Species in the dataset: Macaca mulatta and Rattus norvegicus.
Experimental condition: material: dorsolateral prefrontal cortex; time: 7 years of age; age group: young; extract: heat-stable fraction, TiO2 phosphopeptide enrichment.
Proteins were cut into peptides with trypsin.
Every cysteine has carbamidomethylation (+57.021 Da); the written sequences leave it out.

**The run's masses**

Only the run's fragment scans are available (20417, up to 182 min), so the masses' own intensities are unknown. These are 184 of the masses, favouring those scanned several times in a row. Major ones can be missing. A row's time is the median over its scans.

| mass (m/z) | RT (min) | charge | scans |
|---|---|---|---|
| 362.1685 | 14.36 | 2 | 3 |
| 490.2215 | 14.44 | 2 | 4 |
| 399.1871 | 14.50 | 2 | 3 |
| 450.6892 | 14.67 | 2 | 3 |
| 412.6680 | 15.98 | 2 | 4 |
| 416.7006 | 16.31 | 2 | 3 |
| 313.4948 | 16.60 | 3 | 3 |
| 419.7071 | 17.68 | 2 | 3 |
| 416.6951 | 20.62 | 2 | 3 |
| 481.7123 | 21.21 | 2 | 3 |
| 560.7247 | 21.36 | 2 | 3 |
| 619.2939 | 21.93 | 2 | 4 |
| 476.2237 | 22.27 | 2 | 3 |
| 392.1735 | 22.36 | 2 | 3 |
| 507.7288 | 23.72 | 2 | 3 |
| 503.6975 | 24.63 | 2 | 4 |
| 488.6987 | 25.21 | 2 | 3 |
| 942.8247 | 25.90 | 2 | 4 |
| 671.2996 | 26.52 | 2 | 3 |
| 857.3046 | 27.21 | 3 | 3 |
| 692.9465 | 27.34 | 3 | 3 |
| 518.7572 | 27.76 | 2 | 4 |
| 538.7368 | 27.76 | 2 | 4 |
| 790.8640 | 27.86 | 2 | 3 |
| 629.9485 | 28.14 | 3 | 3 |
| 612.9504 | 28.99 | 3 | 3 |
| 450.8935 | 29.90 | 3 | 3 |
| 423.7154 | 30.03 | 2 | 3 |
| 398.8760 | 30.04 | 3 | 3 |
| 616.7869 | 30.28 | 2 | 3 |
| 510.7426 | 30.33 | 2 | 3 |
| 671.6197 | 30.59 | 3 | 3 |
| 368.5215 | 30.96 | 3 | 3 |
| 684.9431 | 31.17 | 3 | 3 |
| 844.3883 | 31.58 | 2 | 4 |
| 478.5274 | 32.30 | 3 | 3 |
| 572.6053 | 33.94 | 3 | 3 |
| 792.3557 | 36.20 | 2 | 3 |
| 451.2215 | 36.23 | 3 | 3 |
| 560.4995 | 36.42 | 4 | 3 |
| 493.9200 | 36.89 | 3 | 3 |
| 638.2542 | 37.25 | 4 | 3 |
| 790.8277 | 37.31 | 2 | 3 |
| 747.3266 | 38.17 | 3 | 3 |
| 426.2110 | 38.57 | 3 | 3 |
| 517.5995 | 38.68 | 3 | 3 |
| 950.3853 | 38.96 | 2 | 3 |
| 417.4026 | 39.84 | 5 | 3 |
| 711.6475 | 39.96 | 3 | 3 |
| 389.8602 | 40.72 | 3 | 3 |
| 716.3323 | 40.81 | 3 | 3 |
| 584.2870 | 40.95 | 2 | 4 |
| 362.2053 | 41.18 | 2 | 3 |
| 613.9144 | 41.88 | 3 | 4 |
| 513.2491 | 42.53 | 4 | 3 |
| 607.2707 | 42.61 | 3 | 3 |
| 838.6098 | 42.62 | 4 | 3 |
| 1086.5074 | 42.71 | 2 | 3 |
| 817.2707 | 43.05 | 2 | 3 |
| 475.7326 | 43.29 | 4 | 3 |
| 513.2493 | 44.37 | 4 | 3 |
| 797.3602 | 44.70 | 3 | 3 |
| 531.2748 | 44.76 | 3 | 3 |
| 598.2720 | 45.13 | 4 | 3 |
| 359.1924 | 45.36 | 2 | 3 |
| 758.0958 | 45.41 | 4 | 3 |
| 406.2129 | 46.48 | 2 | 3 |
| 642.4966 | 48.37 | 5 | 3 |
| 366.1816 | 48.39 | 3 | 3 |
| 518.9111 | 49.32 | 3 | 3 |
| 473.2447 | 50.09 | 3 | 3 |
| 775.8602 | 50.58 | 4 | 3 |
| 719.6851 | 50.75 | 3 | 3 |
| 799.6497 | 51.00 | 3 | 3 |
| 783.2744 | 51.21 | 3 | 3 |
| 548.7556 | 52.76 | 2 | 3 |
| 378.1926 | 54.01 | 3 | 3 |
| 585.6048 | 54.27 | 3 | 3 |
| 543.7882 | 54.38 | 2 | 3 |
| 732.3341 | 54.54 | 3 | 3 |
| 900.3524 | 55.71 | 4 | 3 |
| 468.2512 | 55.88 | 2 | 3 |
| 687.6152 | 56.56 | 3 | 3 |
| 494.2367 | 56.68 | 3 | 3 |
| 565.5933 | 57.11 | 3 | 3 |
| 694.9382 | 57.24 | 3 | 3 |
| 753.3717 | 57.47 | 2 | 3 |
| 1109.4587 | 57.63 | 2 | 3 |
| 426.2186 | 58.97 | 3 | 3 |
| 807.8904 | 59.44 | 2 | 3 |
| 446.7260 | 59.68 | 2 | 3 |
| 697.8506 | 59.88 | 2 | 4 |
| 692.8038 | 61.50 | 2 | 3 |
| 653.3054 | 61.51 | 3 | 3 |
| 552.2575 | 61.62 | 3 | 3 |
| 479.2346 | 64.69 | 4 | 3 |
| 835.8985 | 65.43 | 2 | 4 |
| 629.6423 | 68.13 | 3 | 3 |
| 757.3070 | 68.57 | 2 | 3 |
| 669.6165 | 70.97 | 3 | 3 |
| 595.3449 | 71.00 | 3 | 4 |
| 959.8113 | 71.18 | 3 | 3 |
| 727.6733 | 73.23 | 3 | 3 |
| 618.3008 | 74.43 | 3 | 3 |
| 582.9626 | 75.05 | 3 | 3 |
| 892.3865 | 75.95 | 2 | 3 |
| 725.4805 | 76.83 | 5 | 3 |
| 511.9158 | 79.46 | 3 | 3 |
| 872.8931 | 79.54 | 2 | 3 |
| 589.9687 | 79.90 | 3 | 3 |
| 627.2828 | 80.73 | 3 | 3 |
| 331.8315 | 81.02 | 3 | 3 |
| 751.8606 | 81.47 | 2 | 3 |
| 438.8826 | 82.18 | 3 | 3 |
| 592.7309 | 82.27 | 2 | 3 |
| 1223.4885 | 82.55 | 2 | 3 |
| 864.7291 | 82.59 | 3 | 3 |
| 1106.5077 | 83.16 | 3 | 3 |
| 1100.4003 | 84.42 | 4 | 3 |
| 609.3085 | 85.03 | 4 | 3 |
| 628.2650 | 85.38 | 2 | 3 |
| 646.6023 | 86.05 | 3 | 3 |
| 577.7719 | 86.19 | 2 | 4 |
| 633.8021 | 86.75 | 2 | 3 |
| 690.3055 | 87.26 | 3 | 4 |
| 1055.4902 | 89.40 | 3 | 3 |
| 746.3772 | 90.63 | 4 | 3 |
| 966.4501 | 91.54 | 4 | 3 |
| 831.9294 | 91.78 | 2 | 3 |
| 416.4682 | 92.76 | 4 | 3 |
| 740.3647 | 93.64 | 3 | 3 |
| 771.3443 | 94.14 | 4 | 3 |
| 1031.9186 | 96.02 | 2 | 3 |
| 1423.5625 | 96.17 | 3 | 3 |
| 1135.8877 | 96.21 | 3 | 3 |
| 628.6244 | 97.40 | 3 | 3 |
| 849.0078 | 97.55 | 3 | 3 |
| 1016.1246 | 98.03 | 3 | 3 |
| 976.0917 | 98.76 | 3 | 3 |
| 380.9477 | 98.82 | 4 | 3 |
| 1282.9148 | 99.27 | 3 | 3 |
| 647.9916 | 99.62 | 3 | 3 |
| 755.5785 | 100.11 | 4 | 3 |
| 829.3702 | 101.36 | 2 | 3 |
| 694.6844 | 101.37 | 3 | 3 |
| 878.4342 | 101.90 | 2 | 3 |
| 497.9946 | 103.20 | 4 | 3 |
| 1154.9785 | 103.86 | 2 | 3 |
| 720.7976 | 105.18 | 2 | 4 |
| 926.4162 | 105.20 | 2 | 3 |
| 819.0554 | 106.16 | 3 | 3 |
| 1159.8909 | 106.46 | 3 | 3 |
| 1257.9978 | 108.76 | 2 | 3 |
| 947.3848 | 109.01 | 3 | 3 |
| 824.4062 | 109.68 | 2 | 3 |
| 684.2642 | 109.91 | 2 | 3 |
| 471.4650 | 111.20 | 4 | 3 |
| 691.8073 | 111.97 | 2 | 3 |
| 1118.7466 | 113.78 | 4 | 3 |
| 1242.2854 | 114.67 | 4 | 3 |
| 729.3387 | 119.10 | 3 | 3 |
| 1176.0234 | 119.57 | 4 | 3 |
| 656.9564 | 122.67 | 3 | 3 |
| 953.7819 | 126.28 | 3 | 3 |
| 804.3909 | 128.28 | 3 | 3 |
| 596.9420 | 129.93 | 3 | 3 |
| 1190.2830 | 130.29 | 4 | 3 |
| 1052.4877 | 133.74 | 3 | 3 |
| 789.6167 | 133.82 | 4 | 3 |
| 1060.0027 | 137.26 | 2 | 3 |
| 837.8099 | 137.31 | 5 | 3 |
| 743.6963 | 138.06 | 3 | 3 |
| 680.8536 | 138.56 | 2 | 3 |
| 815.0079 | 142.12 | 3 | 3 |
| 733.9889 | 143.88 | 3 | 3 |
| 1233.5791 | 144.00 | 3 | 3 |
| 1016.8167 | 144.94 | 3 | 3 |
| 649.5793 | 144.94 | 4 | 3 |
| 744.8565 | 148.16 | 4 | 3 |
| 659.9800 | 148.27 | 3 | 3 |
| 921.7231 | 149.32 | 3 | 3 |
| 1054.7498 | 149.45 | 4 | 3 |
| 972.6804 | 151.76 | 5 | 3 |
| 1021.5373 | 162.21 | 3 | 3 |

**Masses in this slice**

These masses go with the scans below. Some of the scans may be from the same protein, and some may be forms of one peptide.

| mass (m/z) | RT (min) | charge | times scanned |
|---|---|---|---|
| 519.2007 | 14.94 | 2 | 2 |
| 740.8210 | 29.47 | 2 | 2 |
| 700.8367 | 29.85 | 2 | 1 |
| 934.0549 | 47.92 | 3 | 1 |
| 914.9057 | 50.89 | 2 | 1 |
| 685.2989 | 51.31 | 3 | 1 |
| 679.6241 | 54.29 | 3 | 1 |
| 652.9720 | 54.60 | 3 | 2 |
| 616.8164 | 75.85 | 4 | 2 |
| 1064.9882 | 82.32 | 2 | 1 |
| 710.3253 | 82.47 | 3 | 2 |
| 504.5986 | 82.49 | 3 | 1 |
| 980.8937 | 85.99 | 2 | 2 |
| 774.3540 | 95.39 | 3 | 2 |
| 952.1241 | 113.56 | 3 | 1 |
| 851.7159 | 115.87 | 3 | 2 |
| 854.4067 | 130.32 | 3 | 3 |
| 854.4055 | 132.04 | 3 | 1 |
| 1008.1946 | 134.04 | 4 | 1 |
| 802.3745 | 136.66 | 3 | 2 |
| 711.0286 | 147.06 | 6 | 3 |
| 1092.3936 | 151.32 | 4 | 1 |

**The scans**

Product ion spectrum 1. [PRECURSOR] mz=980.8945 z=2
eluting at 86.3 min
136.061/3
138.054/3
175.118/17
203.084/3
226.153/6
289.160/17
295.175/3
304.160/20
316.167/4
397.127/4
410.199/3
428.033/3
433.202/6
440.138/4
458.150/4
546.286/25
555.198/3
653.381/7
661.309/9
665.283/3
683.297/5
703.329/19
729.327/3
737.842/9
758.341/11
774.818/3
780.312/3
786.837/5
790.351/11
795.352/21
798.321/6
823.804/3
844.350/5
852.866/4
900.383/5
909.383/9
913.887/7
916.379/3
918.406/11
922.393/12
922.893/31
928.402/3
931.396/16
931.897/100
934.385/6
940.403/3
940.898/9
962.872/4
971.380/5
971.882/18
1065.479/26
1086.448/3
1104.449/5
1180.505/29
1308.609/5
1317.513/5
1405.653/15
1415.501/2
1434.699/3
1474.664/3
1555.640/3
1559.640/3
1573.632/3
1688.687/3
Best match: not identified

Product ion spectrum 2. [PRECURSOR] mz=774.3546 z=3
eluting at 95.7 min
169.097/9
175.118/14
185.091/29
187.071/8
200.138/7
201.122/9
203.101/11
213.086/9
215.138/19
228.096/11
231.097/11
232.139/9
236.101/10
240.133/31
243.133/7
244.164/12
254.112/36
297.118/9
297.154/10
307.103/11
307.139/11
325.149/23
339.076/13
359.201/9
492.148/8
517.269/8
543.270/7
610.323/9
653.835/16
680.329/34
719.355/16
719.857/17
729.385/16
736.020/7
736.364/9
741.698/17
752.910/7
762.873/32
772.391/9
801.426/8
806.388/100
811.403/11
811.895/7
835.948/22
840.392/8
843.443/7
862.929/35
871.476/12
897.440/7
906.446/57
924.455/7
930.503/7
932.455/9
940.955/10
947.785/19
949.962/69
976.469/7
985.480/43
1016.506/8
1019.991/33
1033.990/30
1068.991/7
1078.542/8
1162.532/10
Best match: SPS(ph)ASSLSSMSSVASSVSSRPSR
Reliability: 95%
Labelled peaks:
175.118 → y1
185.091 → b2
201.122 → int. SL
254.112 → b3-H3PO4
325.149 → b4-H3PO4
359.201 → y3
492.148 → b5-H2O
517.269 → y10²⁺
610.323 → y12²⁺
653.835 → y13²⁺
719.355 → y14²⁺
719.857 → y14²⁺ isotope
762.873 → y15²⁺
806.388 → y16²⁺
862.929 → y17²⁺
897.440 → y18-H2O²⁺
906.446 → y18²⁺
940.955 → y19-H2O²⁺
949.962 → y19²⁺
976.469 → y20-H2O²⁺
985.480 → y20²⁺
1016.506 → y10-NH3
1019.991 → y21-H3PO4²⁺

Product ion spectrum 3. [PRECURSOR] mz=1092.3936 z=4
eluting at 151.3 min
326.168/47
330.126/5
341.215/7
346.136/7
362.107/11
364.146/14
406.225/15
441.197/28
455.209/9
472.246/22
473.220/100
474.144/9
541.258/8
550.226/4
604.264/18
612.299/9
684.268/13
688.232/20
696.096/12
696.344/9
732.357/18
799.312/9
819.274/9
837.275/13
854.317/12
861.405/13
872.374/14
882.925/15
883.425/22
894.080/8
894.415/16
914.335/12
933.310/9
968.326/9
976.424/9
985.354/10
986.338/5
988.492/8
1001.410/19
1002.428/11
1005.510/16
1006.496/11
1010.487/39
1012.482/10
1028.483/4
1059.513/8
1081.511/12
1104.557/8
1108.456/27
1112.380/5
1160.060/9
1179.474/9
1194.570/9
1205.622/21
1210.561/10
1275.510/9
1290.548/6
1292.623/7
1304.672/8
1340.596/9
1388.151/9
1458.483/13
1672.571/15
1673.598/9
Best match: FSEMMNNMGGDEDVDLPEVDGADDDS(ph)QDS(ph)DDEKMPDLE
Reliability: 90%
Labelled peaks:
326.168 → int. DLP
330.126 → int. DVD
346.136 → b3-H2O
364.146 → b3
441.197 → int. PEVD
455.209 → y4-H2O
473.220 → y4
604.264 → y5
732.357 → y6
837.275 → b7-NH3
854.317 → b7
861.405 → y7
968.326 → b8-NH3
976.424 → y8
985.354 → b8
1275.510 → y11-H3PO4
1458.483 → b13
1672.571 → b15

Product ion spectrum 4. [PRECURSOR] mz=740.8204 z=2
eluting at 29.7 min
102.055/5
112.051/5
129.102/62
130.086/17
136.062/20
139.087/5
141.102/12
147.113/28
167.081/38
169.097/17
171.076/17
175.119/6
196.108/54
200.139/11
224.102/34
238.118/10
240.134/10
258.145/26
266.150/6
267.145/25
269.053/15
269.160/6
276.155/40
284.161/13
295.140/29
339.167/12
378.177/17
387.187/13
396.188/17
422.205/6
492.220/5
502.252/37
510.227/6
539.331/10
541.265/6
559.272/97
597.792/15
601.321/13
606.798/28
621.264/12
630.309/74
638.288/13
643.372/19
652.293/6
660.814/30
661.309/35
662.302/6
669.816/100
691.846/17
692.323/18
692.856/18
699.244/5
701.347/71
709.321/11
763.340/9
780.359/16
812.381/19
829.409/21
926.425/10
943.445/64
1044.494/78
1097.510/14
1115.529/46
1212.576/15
Best match: TS(ph)PATNQAAGPEEK
Reliability: 95%
Labelled peaks:
102.055 → Imm-E
129.102 → y1-H2O
130.086 → y1-NH3
141.102 → int. PA-CO
147.113 → y1
169.097 → int. PA
171.076 → b2-H3PO4
258.145 → y2-H2O
269.053 → b2
276.155 → y2
339.167 → b4-H3PO4
387.187 → y3-H2O
502.252 → y4
541.265 → y5-H2O
559.272 → y5
597.792 → y12-H2O²⁺
606.798 → y12²⁺
630.309 → y6
701.347 → y7
812.381 → y8-NH3
829.409 → y8
926.425 → y9-NH3
943.445 → y9
1044.494 → y10
1097.510 → y11-H2O
1115.529 → y11
1212.576 → y12

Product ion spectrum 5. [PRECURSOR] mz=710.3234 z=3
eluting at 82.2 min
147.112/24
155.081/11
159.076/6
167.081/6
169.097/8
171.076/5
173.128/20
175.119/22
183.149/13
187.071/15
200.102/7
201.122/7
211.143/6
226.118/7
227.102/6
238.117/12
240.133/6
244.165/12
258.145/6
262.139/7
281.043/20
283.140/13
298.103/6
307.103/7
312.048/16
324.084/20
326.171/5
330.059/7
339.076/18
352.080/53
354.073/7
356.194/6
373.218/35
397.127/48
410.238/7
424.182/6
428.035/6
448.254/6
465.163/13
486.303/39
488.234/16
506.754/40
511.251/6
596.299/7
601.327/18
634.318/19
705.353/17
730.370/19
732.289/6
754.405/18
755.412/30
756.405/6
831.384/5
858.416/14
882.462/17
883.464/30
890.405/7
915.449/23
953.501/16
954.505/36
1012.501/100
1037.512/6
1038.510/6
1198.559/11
Best match: DAS(ph)PAPLAQGEPGQEDLPTR
Reliability: 99%
Labelled peaks:
159.076 → a2
175.119 → y1
187.071 → b2
283.140 → int. PGQ
326.171 → int. DLP
354.073 → b3
356.194 → y3-NH3
373.218 → y3
410.238 → int. PLAQ
424.182 → b5-H3PO4
486.303 → y4
506.754 → y9²⁺
596.299 → int. PLAQGE
601.327 → y5
634.318 → b7-H3PO4
705.353 → b8-H3PO4
730.370 → y6
732.289 → b7
915.449 → y8
1012.501 → y9
1198.559 → y11

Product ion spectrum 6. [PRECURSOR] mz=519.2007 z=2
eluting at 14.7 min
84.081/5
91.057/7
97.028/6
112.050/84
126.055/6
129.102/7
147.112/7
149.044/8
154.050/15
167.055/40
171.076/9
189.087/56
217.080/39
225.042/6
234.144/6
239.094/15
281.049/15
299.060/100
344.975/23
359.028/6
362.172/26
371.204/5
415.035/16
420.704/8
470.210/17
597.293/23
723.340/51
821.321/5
Best match: SEGS(ph)PEHSK
Reliability: 99%
Labelled peaks:
84.081 → Imm-K-NH3
129.102 → y1-H2O
147.112 → y1
189.087 → a2
217.080 → b2
234.144 → y2
362.172 → y7-H3PO4²⁺
371.204 → y3
470.210 → prec-H3PO4²⁺
597.293 → y5
723.340 → y7-H3PO4
821.321 → y7

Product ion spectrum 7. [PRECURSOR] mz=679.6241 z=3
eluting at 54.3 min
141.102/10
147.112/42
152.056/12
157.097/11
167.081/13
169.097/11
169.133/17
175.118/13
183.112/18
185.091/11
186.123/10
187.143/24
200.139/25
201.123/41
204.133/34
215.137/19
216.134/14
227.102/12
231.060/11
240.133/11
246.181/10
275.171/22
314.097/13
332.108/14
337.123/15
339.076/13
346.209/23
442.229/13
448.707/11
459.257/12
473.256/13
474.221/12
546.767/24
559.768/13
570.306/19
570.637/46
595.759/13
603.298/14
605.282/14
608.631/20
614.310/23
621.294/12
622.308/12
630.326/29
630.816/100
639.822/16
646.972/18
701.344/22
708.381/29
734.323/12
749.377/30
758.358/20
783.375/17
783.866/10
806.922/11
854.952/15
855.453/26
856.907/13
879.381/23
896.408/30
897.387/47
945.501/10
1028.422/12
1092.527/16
Best match: KFSKEEPVS(ph)S(ph)GPEEAAGK
Reliability: 90%
Labelled peaks:
147.112 → y1
186.123 → y2-H2O
204.133 → y2
275.171 → y3
346.209 → y4
473.256 → b8²⁺
595.759 → y12-H3PO4²⁺
701.344 → y7
749.377 → b6
945.501 → b8

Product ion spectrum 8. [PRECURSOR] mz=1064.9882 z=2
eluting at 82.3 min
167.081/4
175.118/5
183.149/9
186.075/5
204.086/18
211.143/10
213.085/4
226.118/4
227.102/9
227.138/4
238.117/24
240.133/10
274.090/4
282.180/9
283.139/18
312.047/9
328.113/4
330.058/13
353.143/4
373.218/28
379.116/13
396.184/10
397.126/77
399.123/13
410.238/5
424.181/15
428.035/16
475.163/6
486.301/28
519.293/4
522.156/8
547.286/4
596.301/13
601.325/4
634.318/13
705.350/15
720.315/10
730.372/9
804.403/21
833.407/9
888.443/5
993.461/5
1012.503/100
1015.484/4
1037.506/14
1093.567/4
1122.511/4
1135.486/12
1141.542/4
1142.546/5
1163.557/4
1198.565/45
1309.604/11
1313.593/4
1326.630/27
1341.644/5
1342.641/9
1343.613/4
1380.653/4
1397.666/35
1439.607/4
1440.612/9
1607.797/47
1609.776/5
The same neutral mass as scan 5, at another charge and at about the same time. Recurring here: scan 5's y1, y3, y4, y5, y6, y9 and y11.
Best match: DAS(ph)PAPLAQGEPGQEDLPTR
Reliability: 90%
Labelled peaks:
175.118 → y1
183.149 → int. PL-CO
211.143 → int. PL
227.102 → int. EP
282.180 → int. APL
283.139 → int. PGQ
353.143 → b4-H3PO4
373.218 → y3
410.238 → int. PLAQ
424.181 → b5-H3PO4
486.301 → y4
522.156 → b5
596.301 → int. PLAQGE
601.325 → y5
634.318 → b7-H3PO4
705.350 → b8-H3PO4
730.372 → y6
804.403 → y15²⁺
833.407 → b9-H3PO4
888.443 → y17²⁺
1012.503 → y9
1141.542 → y10
1142.546 → y10 isotope
1198.565 → y11
1309.604 → y12-NH3
1326.630 → y12
1397.666 → y13
1607.797 → y15

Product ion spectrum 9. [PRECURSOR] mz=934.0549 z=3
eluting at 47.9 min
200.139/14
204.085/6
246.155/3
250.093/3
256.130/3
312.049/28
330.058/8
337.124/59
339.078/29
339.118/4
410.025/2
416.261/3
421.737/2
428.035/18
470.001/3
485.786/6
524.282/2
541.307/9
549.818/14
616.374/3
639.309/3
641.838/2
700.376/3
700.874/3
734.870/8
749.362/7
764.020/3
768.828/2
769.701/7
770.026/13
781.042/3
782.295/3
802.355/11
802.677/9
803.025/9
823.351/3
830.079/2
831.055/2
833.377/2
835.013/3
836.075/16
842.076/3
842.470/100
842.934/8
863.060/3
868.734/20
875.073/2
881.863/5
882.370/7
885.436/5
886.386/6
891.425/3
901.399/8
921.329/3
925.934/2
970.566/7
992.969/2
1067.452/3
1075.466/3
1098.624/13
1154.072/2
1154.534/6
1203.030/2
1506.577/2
Best match: KAPSAS(ph)DS(ph)DSKADS(ph)DGAKPETVAVAR
Reliability: 45%
Lower-ranked matches: KAPS(ph)ASDS(ph)DSKADS(ph)DGAKPETVAVAR [35%]; none of these [20%]
These differ only in where the modification sits.
Labelled peaks (first sequence):
200.139 → b2
246.155 → y2
256.130 → int. APS
416.261 → y4
421.737 → y8²⁺
485.786 → y9²⁺
524.282 → b6-H3PO4
541.307 → y11-NH3²⁺
549.818 → y11²⁺
616.374 → y6
639.309 → b7-H3PO4
641.838 → y13-H3PO4²⁺
734.870 → y15-H3PO4²⁺
842.470 → y8
891.425 → y17²⁺
901.399 → prec-H3PO4³⁺
921.329 → b9-H3PO4
970.566 → y9
1098.624 → y11

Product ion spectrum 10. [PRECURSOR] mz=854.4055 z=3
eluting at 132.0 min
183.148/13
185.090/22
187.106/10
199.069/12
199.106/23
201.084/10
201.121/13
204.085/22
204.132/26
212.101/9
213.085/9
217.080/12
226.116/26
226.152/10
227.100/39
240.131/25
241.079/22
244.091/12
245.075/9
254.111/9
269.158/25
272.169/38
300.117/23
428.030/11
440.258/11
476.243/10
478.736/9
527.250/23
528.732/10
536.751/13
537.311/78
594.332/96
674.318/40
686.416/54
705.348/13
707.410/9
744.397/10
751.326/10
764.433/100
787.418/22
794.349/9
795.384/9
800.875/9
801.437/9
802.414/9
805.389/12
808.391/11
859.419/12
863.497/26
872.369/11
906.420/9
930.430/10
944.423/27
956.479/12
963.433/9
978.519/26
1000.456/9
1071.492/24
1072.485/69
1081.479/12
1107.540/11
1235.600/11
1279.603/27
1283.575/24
Best match: RNS(ph)PAFLSTDLGDEDVGLGPPAPR
Reliability: 60%
Lower-ranked matches: RNSPAFLS(ph)TDLGDEDVGLGPPAPR [20%]; RNSPAFLST(ph)DLGDEDVGLGPPAPR [5%]
These differ only in where the modification sits.
Labelled peaks (first sequence):
269.158 → y5²⁺
272.169 → y2
440.258 → y4
537.311 → y5
594.332 → y6
707.410 → y7
764.433 → y8
863.497 → y9
956.479 → b9-H3PO4
978.519 → y10
1071.492 → b10-H3PO4
1279.603 → y13

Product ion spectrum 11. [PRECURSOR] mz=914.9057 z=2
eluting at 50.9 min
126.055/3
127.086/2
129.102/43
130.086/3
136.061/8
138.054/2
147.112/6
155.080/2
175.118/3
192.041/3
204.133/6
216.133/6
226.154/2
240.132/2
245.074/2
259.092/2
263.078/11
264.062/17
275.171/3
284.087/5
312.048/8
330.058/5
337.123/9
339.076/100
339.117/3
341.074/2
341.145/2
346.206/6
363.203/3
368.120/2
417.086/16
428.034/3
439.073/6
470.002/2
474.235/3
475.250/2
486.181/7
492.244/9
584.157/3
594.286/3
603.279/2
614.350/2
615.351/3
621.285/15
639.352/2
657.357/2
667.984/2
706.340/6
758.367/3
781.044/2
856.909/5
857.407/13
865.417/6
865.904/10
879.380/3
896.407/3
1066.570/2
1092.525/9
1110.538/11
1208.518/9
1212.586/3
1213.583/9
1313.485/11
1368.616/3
Relative to scan 7, the neutral mass is about 208.05 Da lighter. The peaks in common include that scan's y1, y2, y3 and y4.
Best match: FSKEEPVSS(ph)GPEEAAGK
Reliability: 55%
Lower-ranked matches: FSKEEPVS(ph)SGPEEAAGK [45%]
These differ only in where the modification sits.
Labelled peaks (first sequence):
129.102 → y1-H2O
130.086 → y1-NH3
147.112 → y1
204.133 → y2
275.171 → y3
346.206 → y4
363.203 → b3
474.235 → b4-H2O
475.250 → y5
492.244 → b4
603.279 → b5-H2O
621.285 → b5
758.367 → y8
865.904 → prec-H3PO4²⁺
1110.538 → y12-H3PO4
1208.518 → y12
1368.616 → y14-H3PO4

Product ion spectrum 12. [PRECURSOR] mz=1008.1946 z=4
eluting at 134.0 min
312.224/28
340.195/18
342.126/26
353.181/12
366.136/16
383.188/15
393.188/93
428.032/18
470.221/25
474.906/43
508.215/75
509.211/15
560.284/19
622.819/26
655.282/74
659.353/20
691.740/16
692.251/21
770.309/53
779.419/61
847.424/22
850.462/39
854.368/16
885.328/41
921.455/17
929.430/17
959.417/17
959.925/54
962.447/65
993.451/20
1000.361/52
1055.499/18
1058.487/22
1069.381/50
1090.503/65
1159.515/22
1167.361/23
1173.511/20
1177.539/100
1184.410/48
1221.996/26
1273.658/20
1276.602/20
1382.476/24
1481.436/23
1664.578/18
Best match: LVVPNKGYSSLDQS(ph)PDEKPLVALDTDS(ph)DDDFDMSR at M+1
Reliability: 55%
Lower-ranked matches: LVVPNKGYSSLDQSPDEKPLVALDT(ph)DS(ph)DDDFDMSR at M+1 [15%]; LVVPNKGYS(ph)SLDQSPDEKPLVALDTDS(ph)DDDFDMSR at M+1 [10%]; LVVPNKGYSS(ph)LDQSPDEKPLVALDTDS(ph)DDDFDMSR at M+1 [5%]; none of these [15%]
These differ only in where the modification sits.
Labelled peaks (first sequence):
312.224 → b3
340.195 → int. PNK
342.126 → int. PDE
393.188 → y3
470.221 → int. PDEK
508.215 → y4
655.282 → y5
770.309 → y6
885.328 → y7
1000.361 → y8
1069.381 → y9-H3PO4
1167.361 → y9
1184.410 → y10-H3PO4
1221.996 → y21-H2O²⁺
1273.658 → b12
1481.436 → y12-NH3
1664.578 → y14-H2O

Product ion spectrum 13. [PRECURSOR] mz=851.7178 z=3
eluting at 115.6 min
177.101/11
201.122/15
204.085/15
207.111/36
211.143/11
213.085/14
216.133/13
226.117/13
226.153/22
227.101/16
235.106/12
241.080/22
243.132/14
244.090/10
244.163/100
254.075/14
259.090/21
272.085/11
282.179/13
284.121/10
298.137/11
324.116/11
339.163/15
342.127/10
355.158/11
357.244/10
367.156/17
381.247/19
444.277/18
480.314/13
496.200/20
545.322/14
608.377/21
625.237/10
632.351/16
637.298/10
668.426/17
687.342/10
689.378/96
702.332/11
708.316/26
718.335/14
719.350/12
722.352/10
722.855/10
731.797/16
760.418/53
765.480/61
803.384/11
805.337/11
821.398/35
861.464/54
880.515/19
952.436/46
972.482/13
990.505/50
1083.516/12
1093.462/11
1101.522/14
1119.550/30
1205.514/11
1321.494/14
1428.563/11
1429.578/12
Best match: SFSKEELMSS(ph)DLEETAGSTSLPK
Reliability: 55%
Lower-ranked matches: SFSKEELMS(ph)SDLEETAGSTSLPK [45%]
These differ only in where the modification sits.
Labelled peaks (first sequence):
201.122 → int. SL
207.111 → a2
211.143 → int. LP
216.133 → int. SK
226.153 → y2-H2O
235.106 → b2
241.080 → int. EE-H2O
243.132 → int. EL
244.163 → y2
259.090 → int. EE
357.244 → y3
444.277 → y4
545.322 → y5
632.351 → y6
689.378 → y7
708.316 → b6
760.418 → y8
803.384 → b7-H2O
821.398 → b7
861.464 → y9
952.436 → b8
972.482 → y10-H2O
990.505 → y10
1101.522 → y11-H2O
1119.550 → y11
1321.494 → b11

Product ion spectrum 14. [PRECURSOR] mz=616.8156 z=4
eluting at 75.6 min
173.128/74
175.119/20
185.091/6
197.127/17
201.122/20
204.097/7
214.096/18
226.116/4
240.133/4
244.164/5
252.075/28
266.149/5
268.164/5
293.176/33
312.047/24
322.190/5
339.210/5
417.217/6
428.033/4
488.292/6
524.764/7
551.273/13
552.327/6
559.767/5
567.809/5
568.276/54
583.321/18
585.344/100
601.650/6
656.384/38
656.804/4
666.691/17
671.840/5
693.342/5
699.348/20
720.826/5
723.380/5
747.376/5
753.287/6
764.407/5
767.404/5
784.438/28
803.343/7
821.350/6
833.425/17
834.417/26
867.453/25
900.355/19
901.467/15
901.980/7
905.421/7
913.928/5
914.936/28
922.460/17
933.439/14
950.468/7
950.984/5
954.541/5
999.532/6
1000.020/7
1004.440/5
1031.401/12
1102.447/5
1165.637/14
Best match: SLPAPVAQRPDS(ph)PGGGLQAPGQKR
Reliability: 90%
Labelled peaks:
173.128 → a2
175.119 → y1
197.127 → int. PV
201.122 → b2
226.116 → int. APG
266.149 → int. PAP
268.164 → int. APV
293.176 → y5²⁺
488.292 → y4
583.321 → y12²⁺
585.344 → y5
656.384 → y6
699.348 → y20³⁺
784.438 → y7
901.467 → y18-H3PO4²⁺
914.936 → y17²⁺
954.541 → y9
999.532 → y20-H3PO4²⁺
1165.637 → y12

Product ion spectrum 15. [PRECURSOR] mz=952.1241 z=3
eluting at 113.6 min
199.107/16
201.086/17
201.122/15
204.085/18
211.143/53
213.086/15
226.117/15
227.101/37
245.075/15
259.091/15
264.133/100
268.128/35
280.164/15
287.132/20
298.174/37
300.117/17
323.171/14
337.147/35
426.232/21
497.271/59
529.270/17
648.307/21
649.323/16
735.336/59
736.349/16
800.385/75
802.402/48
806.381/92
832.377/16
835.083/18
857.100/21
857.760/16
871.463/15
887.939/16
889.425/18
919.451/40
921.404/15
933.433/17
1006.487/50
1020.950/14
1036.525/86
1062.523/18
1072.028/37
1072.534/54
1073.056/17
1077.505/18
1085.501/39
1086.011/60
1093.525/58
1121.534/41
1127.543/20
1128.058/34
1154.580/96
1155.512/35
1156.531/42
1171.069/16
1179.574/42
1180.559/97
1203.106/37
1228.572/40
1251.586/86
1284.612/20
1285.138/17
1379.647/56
Best match: STPLSQAPSLS(ph)PTKQASSSLASMNVER
Reliability: 95%
Labelled peaks:
199.107 → int. TP
201.122 → int. LS
211.143 → int. PL
268.128 → b3-H2O
280.164 → int. PLS-H2O
287.132 → y2-NH3
298.174 → int. PLS
426.232 → int. PLSQ
497.271 → int. PLSQA
648.307 → y5
735.336 → y6
802.402 → b15²⁺
806.381 → y7
887.939 → y17-H3PO4²⁺
889.425 → y25³⁺
919.451 → y8
1006.487 → y9
1036.525 → y20-H3PO4²⁺
1072.028 → y21-H3PO4²⁺
1072.534 → y21-H3PO4²⁺ isotope
1085.501 → y20²⁺
1086.011 → y20²⁺ isotope
1093.525 → y10
1179.574 → y23-H3PO4²⁺
1180.559 → y11
1228.572 → y23²⁺
1251.586 → y12
1285.138 → y24²⁺
1379.647 → y13

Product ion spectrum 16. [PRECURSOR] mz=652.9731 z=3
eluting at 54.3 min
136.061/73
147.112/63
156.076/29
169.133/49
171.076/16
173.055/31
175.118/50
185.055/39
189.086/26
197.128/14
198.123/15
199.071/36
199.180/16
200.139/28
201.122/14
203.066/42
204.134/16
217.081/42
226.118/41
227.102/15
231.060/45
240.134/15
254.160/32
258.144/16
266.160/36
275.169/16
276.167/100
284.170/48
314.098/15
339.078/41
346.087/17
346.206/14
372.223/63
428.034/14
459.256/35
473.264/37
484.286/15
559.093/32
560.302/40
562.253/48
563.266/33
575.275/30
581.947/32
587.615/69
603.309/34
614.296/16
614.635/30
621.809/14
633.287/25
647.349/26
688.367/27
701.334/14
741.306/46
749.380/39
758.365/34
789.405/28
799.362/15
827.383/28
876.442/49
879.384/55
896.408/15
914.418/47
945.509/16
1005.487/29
Against scan 7, this peptide measures about 79.95 Da lighter. Recurring here: that scan's b6, b8, y1, y2, y3, y4 and y7.
Best match: KFSKEEPVSS(ph)GPEEAAGK
Reliability: 80%
Lower-ranked matches: KFSKEEPVS(ph)SGPEEAAGK [20%]
These differ only in where the modification sits.
Labelled peaks (first sequence):
147.112 → y1
204.134 → y2
258.144 → y3-NH3
275.169 → y3
276.167 → b2
346.206 → y4
603.309 → b5-NH3
701.334 → y7
749.380 → b6
758.365 → y8
827.383 → y9-H3PO4
914.418 → y10-H3PO4
945.509 → b8

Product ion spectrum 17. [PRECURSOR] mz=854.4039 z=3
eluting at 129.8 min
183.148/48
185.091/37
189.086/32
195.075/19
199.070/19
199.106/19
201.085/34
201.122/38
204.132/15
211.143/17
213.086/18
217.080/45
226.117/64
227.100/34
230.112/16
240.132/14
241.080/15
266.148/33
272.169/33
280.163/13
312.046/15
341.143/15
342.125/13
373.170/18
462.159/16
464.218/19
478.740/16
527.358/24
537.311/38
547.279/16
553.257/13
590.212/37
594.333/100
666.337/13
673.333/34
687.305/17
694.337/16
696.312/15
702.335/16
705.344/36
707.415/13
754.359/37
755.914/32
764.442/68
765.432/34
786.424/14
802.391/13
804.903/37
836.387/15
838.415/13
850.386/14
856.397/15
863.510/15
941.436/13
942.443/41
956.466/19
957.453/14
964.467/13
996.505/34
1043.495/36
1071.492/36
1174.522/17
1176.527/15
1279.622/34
Best match: RNSPAFLS(ph)TDLGDEDVGLGPPAPR
Reliability: 65%
Lower-ranked matches: RNSPAFLST(ph)DLGDEDVGLGPPAPR [25%]
These differ only in where the modification sits.
Labelled peaks (first sequence):
266.148 → int. PPA
272.169 → y2
537.311 → y5
594.333 → y6
673.333 → b6
707.415 → y7
754.359 → y15²⁺
764.442 → y8
786.424 → b7
804.903 → y16²⁺
850.386 → b16-H3PO4²⁺
863.510 → y9
1279.622 → y13

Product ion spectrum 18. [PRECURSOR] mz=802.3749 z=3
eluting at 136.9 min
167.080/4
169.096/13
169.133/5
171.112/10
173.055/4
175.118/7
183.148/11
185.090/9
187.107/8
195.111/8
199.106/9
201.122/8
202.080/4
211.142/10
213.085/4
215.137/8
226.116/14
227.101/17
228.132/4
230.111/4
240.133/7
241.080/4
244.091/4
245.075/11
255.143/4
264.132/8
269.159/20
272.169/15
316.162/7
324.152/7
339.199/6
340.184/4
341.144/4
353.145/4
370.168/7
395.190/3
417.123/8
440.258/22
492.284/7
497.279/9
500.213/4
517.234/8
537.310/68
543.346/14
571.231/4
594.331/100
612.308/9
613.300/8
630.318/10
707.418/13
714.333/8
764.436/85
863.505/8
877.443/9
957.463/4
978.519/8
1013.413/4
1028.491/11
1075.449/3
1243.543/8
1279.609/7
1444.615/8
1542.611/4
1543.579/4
Best match: NSPAFLS(ph)TDLGDEDVGLGPPAPR
Reliability: 55%
Lower-ranked matches: NSPAFLST(ph)DLGDEDVGLGPPAPR [45%]
These differ only in where the modification sits.
Labelled peaks (first sequence):
167.080 → int. SP-H2O
169.096 → int. PA
171.112 → int. LG
173.055 → int. GD
175.118 → y1
185.090 → int. SP
195.111 → int. PP
202.080 → b2
228.132 → int. GLG
245.075 → int. DE
255.143 → y2-NH3
269.159 → y5²⁺
272.169 → y2
316.162 → int. PAF
353.145 → b4-NH3
370.168 → b4
417.123 → int. GDED
440.258 → y4
500.213 → b5-NH3
517.234 → b5
537.310 → y5
594.331 → y6
612.308 → b6-H2O
613.300 → b6-NH3
630.318 → b6
707.418 → y7
764.436 → y8
863.505 → y9
978.519 → y10
1028.491 → b10-H3PO4
1279.609 → y13
1444.615 → b14-H3PO4
1542.611 → b14

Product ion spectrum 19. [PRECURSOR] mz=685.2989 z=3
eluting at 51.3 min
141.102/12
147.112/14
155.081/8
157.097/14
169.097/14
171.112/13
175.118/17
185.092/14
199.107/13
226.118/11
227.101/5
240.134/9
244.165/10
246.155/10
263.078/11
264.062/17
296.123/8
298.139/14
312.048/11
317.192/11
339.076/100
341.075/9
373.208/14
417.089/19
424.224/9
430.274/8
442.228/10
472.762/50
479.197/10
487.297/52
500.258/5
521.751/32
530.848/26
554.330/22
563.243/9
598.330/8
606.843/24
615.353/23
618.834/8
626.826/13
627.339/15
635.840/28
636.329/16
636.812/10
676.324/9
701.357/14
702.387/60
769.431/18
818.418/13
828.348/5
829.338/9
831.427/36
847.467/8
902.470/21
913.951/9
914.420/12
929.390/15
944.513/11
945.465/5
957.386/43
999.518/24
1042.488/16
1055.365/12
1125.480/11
Best match: GAS(ph)DTEREEPAESQGLAAR
Reliability: 80%
Lower-ranked matches: GASDT(ph)EREEPAESQGLAAR [20%]
These differ only in where the modification sits.
Labelled peaks (first sequence):
175.118 → y1
246.155 → y2
298.139 → int. EPA
317.192 → y3
430.274 → y4
479.197 → b9-H3PO4²⁺
487.297 → y5
500.258 → y10²⁺
563.243 → b11-H3PO4²⁺
598.330 → y6-NH3
615.353 → y6
702.387 → y7
828.348 → b8-H3PO4
831.427 → y8
902.470 → y9
914.420 → y17-H3PO4²⁺
957.386 → b9-H3PO4
999.518 → y10
1055.365 → b9
1125.480 → b11-H3PO4

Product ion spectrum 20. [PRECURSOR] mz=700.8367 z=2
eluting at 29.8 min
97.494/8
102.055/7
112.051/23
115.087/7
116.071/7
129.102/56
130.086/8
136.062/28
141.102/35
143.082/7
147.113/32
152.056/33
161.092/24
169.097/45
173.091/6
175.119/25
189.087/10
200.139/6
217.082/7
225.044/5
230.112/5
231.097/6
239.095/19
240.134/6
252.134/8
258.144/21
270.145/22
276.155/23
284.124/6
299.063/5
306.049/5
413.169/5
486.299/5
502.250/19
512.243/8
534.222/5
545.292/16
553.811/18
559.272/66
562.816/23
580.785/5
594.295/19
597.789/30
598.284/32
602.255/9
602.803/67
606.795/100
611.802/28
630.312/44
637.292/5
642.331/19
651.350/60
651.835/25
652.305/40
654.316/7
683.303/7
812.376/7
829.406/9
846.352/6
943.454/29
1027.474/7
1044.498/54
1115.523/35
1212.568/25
Against scan 4, this peptide measures about 79.97 Da lighter. The peaks in common include scan 4's y4, y5, y6, y8, y9, y10, y11 and y12²⁺. Moved by the same mass: that scan's b2 to 189.087.
Best match: TSPATNQAAGPEEK
Reliability: 99%
Labelled peaks:
102.055 → Imm-E
115.087 → int. AA-CO
129.102 → y1-H2O
130.086 → y1-NH3
141.102 → int. PA-CO
143.082 → int. AA
147.113 → y1
161.092 → a2
169.097 → int. PA
173.091 → int. AT
189.087 → b2
252.134 → int. PAT-H2O
258.144 → a3
270.145 → int. PAT
276.155 → y2
284.124 → int. GPE
413.169 → int. GPEE
502.250 → y4
512.243 → int. PATNQ
559.272 → y5
597.789 → y12-H2O²⁺
598.284 → y12-NH3²⁺
606.795 → y12²⁺
630.312 → y6
683.303 → b7-NH3
812.376 → y8-NH3
829.406 → y8
943.454 → y9
1027.474 → y10-NH3
1044.498 → y10
1115.523 → y11

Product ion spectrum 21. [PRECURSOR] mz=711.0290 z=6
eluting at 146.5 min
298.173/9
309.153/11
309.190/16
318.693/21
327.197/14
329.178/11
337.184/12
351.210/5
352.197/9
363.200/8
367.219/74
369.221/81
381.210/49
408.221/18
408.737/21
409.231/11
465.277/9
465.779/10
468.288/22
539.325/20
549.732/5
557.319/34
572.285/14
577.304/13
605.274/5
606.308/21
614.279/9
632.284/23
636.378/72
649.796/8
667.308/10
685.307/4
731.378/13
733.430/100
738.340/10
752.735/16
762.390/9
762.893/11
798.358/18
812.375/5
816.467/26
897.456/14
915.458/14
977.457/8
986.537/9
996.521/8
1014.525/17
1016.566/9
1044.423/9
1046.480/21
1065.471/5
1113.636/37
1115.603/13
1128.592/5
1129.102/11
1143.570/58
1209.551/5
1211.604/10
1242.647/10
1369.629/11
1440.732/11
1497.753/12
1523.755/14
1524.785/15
Best match: no reliable match

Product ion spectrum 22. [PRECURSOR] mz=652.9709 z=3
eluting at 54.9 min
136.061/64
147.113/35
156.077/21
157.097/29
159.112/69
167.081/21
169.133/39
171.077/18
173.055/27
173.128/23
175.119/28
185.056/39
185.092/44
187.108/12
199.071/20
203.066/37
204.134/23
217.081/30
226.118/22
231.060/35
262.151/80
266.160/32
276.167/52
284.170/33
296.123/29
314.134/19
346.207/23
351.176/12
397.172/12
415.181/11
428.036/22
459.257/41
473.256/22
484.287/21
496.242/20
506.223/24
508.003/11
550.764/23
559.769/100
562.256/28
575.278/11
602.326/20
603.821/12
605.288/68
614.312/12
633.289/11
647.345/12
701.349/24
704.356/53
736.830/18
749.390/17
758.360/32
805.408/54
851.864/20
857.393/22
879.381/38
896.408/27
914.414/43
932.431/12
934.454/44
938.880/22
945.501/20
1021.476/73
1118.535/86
Against scan 7, this peptide measures about 79.96 Da lighter. Shared peaks include scan 7's b6, b8, b8²⁺, y1, y2, y4 and y7.
Best match: KFSKEEPVSS(ph)GPEEAAGK
Reliability: 50%
Lower-ranked matches: KFSKEEPVS(ph)SGPEEAAGK [35%]
These differ only in where the modification sits.
Labelled peaks (first sequence):
147.113 → y1
187.108 → y2-NH3
204.134 → y2
276.167 → b2
346.207 → y4
351.176 → y7²⁺
473.256 → b8²⁺
602.326 → b5-H2O
701.349 → y7
749.390 → b6
758.360 → y8
914.414 → y10-H3PO4
945.501 → b8
Likely interfering peptide: SVPSETVVEDSR, charge 2, m/z 652.82; its peaks: y1 175.119, y2 262.151, y4 506.223, y5 605.288, y6 704.356, y7 805.408, y9 1021.476, y10 1118.535

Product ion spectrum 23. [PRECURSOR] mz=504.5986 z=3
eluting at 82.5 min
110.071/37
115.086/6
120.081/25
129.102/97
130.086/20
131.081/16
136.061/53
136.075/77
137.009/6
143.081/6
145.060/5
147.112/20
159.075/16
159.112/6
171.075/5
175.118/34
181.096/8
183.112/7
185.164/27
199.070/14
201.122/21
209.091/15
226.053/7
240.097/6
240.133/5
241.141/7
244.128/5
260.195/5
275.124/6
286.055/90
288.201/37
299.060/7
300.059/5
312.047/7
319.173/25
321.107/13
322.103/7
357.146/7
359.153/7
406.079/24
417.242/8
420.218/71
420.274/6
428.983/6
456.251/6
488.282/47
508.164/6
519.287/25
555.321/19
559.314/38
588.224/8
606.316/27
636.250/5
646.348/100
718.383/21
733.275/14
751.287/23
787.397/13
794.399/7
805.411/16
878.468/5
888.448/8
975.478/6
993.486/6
Best match: (ac)-SGLRVYSTSVTGSR
Reliability: 99%
Labelled peaks:
136.075 → Imm-Y
159.075 → a2
175.118 → y1
319.173 → y3
420.218 → y4
456.251 → b4
519.287 → y5
555.321 → b5
606.316 → y6
718.383 → b6
787.397 → b7-H2O
794.399 → y8
805.411 → b7
888.448 → b8-H2O
975.478 → b9-H2O
993.486 → b9

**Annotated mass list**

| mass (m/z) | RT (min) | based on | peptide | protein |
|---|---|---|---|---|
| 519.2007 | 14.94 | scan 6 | SEGS(ph)PEHSK | CCDC85A |
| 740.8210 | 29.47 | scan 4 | TS(ph)PATNQAAGPEEK | PCP4L1 |
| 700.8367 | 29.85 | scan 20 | TSPATNQAAGPEEK | PCP4L1 |
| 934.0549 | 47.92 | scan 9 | KAPSAS(ph)DS(ph)DSKADS(ph)DGAKPETVAVAR (site uncertain) | HDGFRP2 |
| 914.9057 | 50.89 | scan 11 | FSKEEPVSS(ph)GPEEAAGK (site uncertain) | NOP56 |
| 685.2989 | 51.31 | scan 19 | GAS(ph)DTEREEPAESQGLAAR (site uncertain) | PHRF1 |
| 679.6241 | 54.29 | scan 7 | KFSKEEPVS(ph)S(ph)GPEEAAGK | NOP56 |
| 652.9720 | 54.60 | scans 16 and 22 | KFSKEEPVSS(ph)GPEEAAGK (site uncertain) | NOP56 |
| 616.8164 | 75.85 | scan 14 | SLPAPVAQRPDS(ph)PGGGLQAPGQKR | HABP4 |
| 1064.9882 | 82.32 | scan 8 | DAS(ph)PAPLAQGEPGQEDLPTR | PHRF1 |
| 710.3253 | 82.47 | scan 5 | DAS(ph)PAPLAQGEPGQEDLPTR | PHRF1 |
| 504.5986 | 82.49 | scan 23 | (ac)-SGLRVYSTSVTGSR | SH3BGRL3 |
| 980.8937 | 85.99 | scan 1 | unknown | - |
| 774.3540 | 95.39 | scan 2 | SPS(ph)ASSLSSMSSVASSVSSRPSR | CAP-Gly domain-containing protein (G7N627) |
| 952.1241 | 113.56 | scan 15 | STPLSQAPSLS(ph)PTKQASSSLASMNVER | MLIP |
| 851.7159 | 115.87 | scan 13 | SFSKEELMSS(ph)DLEETAGSTSLPK (site uncertain) | NOP56 |
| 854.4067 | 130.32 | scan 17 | RNSPAFLS(ph)TDLGDEDVGLGPPAPR (site uncertain) | SH3 and multiple ankyrin repeat domains 2 (G7NBN5) |
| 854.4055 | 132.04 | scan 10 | RNS(ph)PAFLSTDLGDEDVGLGPPAPR (site uncertain) | SH3 and multiple ankyrin repeat domains 2 (G7NBN5) |
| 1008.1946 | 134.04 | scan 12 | LVVPNKGYSSLDQS(ph)PDEKPLVALDTDS(ph)DDDFDMSR at M+1 (site uncertain) | FAM219A |
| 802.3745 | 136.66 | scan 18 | NSPAFLS(ph)TDLGDEDVGLGPPAPR (site uncertain) | SH3 and multiple ankyrin repeat domains 2 (G7NBN5) |
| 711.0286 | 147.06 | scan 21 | unknown | - |
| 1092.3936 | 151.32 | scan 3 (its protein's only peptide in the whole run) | FSEMMNNMGGDEDVDLPEVDGADDDS(ph)QDS(ph)DDEKMPDLE | PTGES3 (rests on one peptide) |

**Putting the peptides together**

- Scans 5, 8 and 19: 2 peptides of PHD and RING finger domain-containing protein 1 (PHRF1, A0A5F7ZPL6). These scans cover residues 940-958 and 1227-1246 of its 1785 residues.
- Scans 7, 11, 13, 16 and 22: 3 peptides of Nucleolar protein 56 (NOP56, F6R553). These scans cover residues 511-533 and 561-578 of its 594 residues.
- Scans 10, 17 and 18: 2 peptides of SH3 and multiple ankyrin repeat domains 2 (EGK_05888, G7NBN5). These scans cover residues 1090-1113 of its 1842 residues.